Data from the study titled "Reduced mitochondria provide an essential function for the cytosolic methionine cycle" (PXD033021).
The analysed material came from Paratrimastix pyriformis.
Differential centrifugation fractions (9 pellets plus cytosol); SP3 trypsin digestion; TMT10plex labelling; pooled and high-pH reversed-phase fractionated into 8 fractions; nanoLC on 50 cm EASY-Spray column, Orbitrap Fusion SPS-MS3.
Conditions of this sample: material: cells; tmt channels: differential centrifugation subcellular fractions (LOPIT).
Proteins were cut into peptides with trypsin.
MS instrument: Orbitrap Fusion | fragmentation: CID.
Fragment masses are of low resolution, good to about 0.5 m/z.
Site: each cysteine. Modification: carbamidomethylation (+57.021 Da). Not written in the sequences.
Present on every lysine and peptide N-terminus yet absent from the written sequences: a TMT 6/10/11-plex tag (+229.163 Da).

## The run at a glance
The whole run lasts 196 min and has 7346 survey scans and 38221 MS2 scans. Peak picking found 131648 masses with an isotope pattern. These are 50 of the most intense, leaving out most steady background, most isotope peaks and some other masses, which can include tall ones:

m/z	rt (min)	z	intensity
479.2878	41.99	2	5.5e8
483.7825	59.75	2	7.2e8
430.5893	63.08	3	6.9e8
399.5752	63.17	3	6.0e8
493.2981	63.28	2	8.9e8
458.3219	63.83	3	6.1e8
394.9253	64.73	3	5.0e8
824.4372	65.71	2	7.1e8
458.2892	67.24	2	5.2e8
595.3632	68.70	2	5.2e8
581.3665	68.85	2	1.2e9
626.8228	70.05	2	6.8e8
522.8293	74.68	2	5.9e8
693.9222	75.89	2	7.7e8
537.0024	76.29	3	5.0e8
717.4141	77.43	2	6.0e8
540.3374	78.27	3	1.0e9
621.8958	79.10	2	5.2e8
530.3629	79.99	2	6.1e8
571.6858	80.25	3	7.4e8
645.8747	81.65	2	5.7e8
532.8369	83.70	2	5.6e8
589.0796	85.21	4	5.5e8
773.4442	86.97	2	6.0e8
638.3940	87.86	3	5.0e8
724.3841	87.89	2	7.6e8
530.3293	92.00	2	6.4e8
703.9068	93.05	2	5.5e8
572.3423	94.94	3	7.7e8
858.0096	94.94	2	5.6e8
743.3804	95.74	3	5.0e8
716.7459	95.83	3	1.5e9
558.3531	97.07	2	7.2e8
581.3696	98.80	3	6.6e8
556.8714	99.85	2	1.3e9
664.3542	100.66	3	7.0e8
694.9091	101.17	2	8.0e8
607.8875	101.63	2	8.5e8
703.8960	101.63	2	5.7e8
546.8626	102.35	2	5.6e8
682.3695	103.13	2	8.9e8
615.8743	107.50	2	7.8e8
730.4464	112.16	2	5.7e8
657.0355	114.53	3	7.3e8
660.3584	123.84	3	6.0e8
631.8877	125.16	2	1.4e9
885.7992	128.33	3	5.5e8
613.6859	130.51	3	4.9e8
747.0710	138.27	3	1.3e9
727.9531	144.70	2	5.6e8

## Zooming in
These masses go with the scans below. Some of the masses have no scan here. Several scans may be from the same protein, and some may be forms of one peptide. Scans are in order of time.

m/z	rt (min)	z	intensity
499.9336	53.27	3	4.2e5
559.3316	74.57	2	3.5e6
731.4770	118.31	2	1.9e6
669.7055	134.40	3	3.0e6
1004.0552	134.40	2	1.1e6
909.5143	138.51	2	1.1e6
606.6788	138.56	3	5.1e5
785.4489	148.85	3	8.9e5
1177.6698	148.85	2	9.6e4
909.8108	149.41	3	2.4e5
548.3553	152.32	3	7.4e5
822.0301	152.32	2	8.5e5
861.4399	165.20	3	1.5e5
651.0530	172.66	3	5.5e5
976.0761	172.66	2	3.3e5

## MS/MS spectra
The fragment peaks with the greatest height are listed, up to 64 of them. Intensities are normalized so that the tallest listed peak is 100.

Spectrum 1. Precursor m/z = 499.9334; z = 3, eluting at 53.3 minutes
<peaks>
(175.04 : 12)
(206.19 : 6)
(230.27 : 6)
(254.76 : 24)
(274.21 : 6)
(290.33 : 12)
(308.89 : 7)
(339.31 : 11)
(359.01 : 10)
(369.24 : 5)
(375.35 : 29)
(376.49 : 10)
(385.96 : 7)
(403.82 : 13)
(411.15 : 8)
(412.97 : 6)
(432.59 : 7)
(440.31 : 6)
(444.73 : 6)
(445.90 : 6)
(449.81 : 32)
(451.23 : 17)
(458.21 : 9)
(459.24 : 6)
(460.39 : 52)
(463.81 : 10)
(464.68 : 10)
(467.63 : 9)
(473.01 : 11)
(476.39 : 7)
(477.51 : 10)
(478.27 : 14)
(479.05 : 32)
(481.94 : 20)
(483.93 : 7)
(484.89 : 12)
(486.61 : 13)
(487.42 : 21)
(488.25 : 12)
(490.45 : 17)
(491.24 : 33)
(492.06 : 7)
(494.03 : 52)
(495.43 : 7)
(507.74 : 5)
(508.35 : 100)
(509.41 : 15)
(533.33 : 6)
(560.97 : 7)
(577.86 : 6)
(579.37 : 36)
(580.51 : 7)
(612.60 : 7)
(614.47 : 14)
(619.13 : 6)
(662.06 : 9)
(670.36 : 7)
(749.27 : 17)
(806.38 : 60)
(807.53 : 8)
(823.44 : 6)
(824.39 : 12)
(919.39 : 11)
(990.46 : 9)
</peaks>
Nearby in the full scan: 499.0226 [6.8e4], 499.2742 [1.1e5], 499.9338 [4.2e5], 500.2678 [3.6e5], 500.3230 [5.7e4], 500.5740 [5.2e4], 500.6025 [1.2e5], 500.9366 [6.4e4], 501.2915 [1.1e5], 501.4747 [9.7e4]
Best hit: DSTTDGLAPHVR
Reliability: 99%
Explained peaks:
175.04 y1+
206.19 y3++
254.76 y4++
274.21 y2+
290.33 y5++
375.35 y7++
403.82 b6++
411.15 y3+
451.23 b7-H2O++
460.39 b7++
491.24 y4-NH3+
492.06 y4-NH3+ isotope
494.03 prec-H2O+++
508.35 y4+
509.41 y4+ isotope
533.33 b3+
579.37 y5+
580.51 y5+ isotope
749.27 b5+ or y7+
806.38 b6+
807.53 b6+ isotope
919.39 b7+
990.46 b8+

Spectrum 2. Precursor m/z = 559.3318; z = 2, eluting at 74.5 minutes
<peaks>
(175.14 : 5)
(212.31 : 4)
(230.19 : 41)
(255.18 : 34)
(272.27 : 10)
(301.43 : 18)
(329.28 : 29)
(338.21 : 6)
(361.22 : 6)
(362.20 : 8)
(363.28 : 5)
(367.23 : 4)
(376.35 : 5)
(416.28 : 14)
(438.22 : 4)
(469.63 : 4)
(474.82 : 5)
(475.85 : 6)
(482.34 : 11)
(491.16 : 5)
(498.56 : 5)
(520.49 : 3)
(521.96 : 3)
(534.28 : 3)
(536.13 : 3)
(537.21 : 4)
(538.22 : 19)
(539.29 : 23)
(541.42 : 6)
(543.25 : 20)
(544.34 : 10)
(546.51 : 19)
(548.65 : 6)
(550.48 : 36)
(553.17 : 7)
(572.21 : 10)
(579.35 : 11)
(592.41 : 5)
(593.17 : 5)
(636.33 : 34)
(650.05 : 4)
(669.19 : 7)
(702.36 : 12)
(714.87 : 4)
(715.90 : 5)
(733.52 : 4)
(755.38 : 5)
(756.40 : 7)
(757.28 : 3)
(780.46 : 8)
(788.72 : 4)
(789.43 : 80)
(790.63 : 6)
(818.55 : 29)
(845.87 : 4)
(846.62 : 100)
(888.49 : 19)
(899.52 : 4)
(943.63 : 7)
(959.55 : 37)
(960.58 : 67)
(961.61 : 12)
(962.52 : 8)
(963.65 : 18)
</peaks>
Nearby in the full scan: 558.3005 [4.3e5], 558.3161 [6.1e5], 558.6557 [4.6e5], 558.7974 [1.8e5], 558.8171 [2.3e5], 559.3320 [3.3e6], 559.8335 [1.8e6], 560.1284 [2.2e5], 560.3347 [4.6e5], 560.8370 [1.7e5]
Best hit: VSYGPLPR
Reliability: 99%
Explained peaks:
175.14 y1+
255.18 y2-NH3+
272.27 y2+
329.28 b1+
367.23 y3-H2O+
416.28 b2+
482.34 y4+
539.29 y5+
550.48 prec-H2O++
579.35 b3+
636.33 b4+
702.36 y6+
733.52 b5+
789.43 y7+
790.63 y7+ isotope
818.55 a6+
846.62 b6+
943.63 b7+

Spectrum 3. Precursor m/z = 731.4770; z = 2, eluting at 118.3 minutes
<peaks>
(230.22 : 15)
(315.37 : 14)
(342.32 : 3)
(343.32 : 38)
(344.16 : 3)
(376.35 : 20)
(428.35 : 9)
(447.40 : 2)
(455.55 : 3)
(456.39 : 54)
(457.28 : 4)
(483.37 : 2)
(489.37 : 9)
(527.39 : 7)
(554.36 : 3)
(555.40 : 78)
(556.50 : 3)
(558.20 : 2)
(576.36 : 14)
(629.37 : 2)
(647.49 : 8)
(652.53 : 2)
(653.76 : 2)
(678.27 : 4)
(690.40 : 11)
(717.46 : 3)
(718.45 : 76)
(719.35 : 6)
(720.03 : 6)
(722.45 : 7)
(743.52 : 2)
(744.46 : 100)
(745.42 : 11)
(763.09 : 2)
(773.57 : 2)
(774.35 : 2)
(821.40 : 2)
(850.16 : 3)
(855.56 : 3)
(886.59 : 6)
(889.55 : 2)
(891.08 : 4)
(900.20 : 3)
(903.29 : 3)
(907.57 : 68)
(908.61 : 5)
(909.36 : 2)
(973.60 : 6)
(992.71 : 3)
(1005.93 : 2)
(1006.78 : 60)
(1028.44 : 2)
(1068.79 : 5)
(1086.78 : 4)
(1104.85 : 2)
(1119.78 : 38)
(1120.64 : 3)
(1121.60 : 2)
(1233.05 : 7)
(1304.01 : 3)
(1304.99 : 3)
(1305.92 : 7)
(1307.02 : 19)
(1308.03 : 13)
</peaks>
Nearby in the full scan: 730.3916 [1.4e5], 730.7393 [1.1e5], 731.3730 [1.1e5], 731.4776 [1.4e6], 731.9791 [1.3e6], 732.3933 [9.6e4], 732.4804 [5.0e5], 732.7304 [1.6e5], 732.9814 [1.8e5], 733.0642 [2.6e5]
Best hit: LIVYPASLK
Reliability: 99%
Explained peaks:
315.37 a1+ or y4-H2O++
343.32 b1+
376.35 y1+
428.35 a2+
456.39 b2+
457.28 b2+ isotope
489.37 y2+
527.39 a3+
555.40 b3+
556.50 b3+ isotope
576.36 y3+
629.37 y4-H2O+
647.49 y4+
718.45 b4+
719.35 b4+ isotope
744.46 y5+
745.42 y5+ isotope
886.59 b6+
889.55 y6-H2O+
907.57 y6+
908.61 y6+ isotope
973.60 b7+
1006.78 y7+
1068.79 b8-H2O+
1086.78 b8+
1119.78 y8+
1120.64 y8+ isotope

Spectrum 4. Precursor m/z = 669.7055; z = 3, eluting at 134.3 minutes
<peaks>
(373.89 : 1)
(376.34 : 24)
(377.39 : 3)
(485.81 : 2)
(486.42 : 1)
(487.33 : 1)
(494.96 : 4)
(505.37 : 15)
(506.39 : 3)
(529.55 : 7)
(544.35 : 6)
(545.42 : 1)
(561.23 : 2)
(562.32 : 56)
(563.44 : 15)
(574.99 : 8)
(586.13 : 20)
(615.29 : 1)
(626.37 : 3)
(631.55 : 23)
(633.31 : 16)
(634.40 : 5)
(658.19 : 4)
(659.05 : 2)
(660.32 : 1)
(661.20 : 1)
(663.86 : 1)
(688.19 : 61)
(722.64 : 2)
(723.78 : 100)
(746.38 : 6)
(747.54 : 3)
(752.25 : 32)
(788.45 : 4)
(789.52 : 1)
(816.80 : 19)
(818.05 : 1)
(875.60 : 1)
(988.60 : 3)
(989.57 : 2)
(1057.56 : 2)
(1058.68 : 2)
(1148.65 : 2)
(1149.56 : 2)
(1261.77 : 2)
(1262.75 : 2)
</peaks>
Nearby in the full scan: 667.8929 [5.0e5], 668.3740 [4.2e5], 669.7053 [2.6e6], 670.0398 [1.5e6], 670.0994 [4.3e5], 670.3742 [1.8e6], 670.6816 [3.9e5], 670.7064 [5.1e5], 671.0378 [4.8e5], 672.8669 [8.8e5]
Best hit: AINMESLCILAGEK
Reliability: 99%
Explained peaks:
376.34 y1+
377.39 y1+ isotope
485.81 b7-H2O++
494.96 b7++
505.37 y2+
506.39 y2+ isotope
544.35 y3-H2O+
545.42 y3-H2O+ isotope
562.32 y3+
563.44 y3+ isotope
574.99 b8++
631.55 b9++
633.31 y4+
634.40 y4+ isotope
688.19 b10++
723.78 b11++
746.38 y5+
747.54 y5+ isotope
752.25 b12++
788.45 b5+
789.52 b5+ isotope
816.80 b13++
988.60 b7+
989.57 b7+ isotope
1148.65 b8+

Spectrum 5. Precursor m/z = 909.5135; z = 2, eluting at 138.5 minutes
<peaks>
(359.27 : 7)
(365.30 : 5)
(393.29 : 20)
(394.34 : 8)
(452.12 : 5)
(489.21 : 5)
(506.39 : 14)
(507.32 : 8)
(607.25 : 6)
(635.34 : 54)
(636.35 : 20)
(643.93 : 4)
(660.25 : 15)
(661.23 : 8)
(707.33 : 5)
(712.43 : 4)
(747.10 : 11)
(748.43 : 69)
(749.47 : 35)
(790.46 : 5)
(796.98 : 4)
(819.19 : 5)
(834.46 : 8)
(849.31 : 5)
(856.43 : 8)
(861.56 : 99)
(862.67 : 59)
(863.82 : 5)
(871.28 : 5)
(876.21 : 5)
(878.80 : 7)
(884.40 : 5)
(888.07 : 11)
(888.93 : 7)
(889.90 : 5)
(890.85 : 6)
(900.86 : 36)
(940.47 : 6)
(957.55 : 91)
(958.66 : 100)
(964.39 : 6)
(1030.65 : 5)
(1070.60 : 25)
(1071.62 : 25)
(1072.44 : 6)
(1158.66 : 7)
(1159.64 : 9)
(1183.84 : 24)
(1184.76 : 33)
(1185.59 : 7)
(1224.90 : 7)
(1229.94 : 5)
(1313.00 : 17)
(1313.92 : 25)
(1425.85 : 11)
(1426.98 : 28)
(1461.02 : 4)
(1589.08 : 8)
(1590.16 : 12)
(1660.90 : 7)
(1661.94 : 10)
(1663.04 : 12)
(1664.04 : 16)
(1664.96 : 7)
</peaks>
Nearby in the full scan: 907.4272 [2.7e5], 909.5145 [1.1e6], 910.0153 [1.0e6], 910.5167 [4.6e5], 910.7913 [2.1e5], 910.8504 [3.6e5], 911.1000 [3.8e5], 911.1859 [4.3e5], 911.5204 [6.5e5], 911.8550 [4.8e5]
Best hit: YLELLPAEATELAR
Reliability: 99%
Explained peaks:
359.27 y3+
365.30 a1+
393.29 b1+
506.39 b2+
635.34 b3+
636.35 b3+ isotope
660.25 y6+
661.23 y6+ isotope
748.43 b4+
749.47 b4+ isotope
861.56 b5+
862.67 b5+ isotope
900.86 prec-H2O++
957.55 y9+
958.66 b6+
1070.60 y10+
1158.66 b8+
1183.84 y11+
1425.85 y13+

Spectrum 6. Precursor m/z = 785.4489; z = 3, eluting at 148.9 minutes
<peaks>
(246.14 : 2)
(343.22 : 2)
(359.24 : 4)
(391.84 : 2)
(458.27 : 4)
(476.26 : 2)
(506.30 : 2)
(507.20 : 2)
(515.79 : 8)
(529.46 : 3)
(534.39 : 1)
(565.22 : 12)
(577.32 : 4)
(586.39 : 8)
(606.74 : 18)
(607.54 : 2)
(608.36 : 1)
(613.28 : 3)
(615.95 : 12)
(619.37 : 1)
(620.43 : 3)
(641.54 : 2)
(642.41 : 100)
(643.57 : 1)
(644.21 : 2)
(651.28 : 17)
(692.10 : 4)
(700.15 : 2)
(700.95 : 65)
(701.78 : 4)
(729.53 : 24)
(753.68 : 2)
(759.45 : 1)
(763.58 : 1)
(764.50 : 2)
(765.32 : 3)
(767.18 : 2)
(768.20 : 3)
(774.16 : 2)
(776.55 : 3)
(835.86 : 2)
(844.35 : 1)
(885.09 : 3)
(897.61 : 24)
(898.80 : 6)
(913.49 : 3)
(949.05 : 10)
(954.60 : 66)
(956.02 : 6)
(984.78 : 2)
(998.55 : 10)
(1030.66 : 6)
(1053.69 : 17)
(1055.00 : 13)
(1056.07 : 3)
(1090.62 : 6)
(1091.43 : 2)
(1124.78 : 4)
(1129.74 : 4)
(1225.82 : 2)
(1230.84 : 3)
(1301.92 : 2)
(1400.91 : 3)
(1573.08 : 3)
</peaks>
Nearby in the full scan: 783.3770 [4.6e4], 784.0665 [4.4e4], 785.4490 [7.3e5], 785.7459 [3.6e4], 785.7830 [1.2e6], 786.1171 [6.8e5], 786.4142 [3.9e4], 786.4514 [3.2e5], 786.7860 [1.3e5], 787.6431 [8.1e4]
Best hit: VFTPIGGEVTAVGDPVGAVLAR
Reliability: 99%
Explained peaks:
359.24 y3+
391.84 y8++
529.46 y5+
577.32 b3+
586.39 y6+
613.28 y13++
615.95 b10++
642.41 b11-H2O++
651.28 b11++
692.10 b12-H2O++
700.95 b12++
729.53 b13++
764.50 y8-H2O+
885.09 b16++
897.61 y9+
898.80 y9+ isotope
913.49 b17++
949.05 b18++
954.60 y10+
998.55 b19++
1030.66 b8+
1053.69 y11+
1055.00 b20++
1090.62 b21++
1124.78 y12+
1129.74 b9+
1225.82 y13+
1230.84 b10+
1301.92 b11+
1400.91 b12+

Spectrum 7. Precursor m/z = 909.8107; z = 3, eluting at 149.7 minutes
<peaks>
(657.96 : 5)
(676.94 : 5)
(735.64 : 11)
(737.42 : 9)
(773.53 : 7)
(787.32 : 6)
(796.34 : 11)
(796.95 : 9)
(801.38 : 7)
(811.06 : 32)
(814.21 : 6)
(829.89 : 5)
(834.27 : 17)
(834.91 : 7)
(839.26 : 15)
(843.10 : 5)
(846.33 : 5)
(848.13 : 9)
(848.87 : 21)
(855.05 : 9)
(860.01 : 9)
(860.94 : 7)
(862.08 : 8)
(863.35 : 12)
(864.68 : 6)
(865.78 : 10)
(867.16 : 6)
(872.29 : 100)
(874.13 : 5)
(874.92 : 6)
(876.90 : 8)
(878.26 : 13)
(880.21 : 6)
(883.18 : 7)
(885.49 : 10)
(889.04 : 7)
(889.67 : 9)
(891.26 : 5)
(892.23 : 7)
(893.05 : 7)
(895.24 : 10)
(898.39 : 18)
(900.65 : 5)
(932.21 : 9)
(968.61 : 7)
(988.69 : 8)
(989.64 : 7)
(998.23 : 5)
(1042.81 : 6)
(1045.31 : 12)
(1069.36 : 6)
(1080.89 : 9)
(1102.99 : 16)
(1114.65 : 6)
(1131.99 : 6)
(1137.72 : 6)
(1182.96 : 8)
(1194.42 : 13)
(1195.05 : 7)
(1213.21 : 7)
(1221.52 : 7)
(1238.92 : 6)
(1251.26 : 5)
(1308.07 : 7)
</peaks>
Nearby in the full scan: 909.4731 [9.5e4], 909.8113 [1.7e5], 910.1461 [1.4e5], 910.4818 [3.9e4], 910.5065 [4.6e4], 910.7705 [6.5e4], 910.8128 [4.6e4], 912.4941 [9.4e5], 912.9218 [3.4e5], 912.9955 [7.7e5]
Best hit: no reliable match

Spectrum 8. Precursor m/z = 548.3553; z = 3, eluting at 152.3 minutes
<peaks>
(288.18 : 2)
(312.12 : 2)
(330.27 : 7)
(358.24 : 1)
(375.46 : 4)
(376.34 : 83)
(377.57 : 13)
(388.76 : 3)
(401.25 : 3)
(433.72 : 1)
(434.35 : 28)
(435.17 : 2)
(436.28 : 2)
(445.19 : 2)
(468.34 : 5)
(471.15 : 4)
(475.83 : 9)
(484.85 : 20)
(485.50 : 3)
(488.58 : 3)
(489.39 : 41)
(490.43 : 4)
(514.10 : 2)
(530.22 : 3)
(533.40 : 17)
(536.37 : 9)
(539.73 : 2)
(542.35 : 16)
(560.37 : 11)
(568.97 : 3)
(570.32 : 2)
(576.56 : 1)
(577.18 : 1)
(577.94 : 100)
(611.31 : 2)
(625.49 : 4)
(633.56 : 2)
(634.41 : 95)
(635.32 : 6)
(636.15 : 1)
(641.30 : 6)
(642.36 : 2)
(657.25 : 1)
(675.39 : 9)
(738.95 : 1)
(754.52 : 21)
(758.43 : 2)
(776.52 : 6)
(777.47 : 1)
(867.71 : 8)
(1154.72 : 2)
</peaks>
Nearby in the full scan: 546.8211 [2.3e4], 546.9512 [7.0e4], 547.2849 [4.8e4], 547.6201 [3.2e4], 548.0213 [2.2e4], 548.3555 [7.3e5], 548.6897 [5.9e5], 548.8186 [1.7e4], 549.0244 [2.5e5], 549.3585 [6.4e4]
Best hit: QLVAILTDALK
Reliability: 99%
Explained peaks:
330.27 a1+
376.34 y1+
388.76 y5++
434.35 b6++
436.28 y6-H2O++
475.83 b7-H2O++
484.85 b7++
489.39 y2+
490.43 y2+ isotope
533.40 b8-H2O++
560.37 y3+
568.97 b9-H2O++
570.32 b3+
577.94 b9++
625.49 b10-H2O++
634.41 b10++
641.30 b4+
642.36 b4+ isotope
675.39 y4+
754.52 b5+
758.43 y5-H2O+
776.52 y5+
777.47 y5+ isotope
867.71 b6+

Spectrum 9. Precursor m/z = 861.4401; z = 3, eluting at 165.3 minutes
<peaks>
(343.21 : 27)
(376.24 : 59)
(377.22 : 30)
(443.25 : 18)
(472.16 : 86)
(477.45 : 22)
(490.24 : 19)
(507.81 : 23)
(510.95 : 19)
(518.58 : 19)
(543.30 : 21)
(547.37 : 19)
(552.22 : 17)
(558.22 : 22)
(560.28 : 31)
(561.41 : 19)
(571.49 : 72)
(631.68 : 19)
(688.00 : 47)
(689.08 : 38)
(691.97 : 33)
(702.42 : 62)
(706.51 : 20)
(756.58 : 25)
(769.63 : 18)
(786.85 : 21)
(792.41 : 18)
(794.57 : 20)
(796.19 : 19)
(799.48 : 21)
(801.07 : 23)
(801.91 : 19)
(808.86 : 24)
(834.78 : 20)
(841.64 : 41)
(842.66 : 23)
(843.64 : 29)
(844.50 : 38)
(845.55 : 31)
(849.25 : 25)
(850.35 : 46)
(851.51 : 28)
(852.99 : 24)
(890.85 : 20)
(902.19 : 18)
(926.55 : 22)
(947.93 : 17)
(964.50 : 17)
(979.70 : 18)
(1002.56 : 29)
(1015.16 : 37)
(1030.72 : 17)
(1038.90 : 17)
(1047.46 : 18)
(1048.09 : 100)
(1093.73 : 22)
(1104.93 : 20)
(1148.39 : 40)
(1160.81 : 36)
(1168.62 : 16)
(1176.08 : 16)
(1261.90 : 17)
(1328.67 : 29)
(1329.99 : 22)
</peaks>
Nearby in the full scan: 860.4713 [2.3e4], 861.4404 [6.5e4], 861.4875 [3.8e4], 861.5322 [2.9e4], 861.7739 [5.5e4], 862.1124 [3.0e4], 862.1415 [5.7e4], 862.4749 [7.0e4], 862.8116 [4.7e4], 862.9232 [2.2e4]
Best hit: SEEILTTEELDELYQALSNR
Reliability: 80%
Also possible: something else, probability 20%
Explained peaks:
376.24 y3+
543.30 y5-NH3+
547.37 a3+ or y9++
560.28 y5+
688.00 b10++
801.07 b12-H2O++
947.93 y16++ or b14++
964.50 y8+
1047.46 b16++
1093.73 y9+

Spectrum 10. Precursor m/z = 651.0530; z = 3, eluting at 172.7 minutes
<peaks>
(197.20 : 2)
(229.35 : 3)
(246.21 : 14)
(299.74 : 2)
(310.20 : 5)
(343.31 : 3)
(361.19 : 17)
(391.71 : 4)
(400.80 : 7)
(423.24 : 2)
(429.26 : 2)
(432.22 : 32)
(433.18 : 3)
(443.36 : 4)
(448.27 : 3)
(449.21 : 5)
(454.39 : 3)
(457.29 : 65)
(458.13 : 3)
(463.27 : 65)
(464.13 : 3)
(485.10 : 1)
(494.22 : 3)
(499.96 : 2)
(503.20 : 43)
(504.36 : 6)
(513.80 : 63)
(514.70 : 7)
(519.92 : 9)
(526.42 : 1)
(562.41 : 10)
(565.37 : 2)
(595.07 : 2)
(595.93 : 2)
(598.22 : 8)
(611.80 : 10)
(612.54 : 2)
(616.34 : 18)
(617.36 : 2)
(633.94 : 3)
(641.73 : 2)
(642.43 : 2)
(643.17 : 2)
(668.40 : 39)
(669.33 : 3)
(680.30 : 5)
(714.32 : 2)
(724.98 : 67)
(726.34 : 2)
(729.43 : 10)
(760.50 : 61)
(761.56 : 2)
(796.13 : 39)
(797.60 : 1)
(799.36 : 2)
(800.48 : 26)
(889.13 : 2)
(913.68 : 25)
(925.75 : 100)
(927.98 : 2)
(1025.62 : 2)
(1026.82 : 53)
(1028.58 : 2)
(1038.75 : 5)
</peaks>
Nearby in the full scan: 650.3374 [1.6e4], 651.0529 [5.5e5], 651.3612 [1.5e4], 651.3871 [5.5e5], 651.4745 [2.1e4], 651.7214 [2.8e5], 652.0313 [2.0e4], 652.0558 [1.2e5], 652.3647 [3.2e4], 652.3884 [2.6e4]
Best hit: ASPLSDLLPVLLAADAR
Reliability: 99%
Explained peaks:
246.21 y2+
361.19 y3+
432.22 y4+
433.18 y4+ isotope
454.39 y9-H2O++
457.29 a3+
463.27 y9++
503.20 y5+
504.36 y5+ isotope
513.80 b8++
519.92 y10++
562.41 b9++
611.80 b10++
616.34 y6+
617.36 y6+ isotope
633.94 y12++
668.40 b11++
724.98 b12++
729.43 y7+
760.50 b13++
796.13 b14++
800.48 b6+
889.13 b16++
913.68 b7+
925.75 y9+
1038.75 y10+

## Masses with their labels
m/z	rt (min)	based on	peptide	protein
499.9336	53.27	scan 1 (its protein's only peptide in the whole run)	DSTTDGLAPHVR	Uncharacterized protein (A0ABQ8UPX3) (rests on one peptide)
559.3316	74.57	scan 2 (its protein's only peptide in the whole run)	VSYGPLPR	Uncharacterized protein (A0ABQ8USQ5) (rests on one peptide)
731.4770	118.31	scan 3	LIVYPASLK	Exosome complex component RRP45B (A0ABQ8URL1)
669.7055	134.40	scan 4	AINMESLCILAGEK	Exosome complex component RRP45B (A0ABQ8URL1)
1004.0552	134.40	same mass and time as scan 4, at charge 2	AINMESLCILAGEK	Exosome complex component RRP45B (A0ABQ8URL1)
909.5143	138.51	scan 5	YLELLPAEATELAR	Xanthine dehydrogenase (A0ABQ8UD14)
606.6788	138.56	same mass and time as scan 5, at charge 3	YLELLPAEATELAR	Xanthine dehydrogenase (A0ABQ8UD14)
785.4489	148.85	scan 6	VFTPIGGEVTAVGDPVGAVLAR	Xanthine dehydrogenase (A0ABQ8UD14)
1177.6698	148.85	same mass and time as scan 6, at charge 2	VFTPIGGEVTAVGDPVGAVLAR	Xanthine dehydrogenase (A0ABQ8UD14)
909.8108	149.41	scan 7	unknown	-
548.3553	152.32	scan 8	QLVAILTDALK	Exosome complex component RRP45B (A0ABQ8URL1)
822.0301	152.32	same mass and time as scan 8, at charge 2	QLVAILTDALK	Exosome complex component RRP45B (A0ABQ8URL1)
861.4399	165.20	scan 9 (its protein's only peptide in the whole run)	SEEILTTEELDELYQALSNR (uncertain)	Serine/threonine-protein phosphatase 2A regulatory subunit B'' subunit gamma (A0ABQ8UMK3), if the peptide is right (rests on one peptide)
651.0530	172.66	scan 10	ASPLSDLLPVLLAADAR	Xanthine dehydrogenase (A0ABQ8UD14)
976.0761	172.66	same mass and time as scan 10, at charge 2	ASPLSDLLPVLLAADAR	Xanthine dehydrogenase (A0ABQ8UD14)

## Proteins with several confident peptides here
- Scans 3, 4 and 8: 3 peptides of Exosome complex component RRP45B (PAPYR_1897, A0ABQ8URL1). These scans cover residues 105-118, 162-170 and 250-260 of its 376 residues.
- Scans 5, 6 and 10: 3 peptides of Xanthine dehydrogenase (PAPYR_7482, A0ABQ8UD14). These scans cover residues 463-479, 778-791 and 901-922 of its 1751 residues.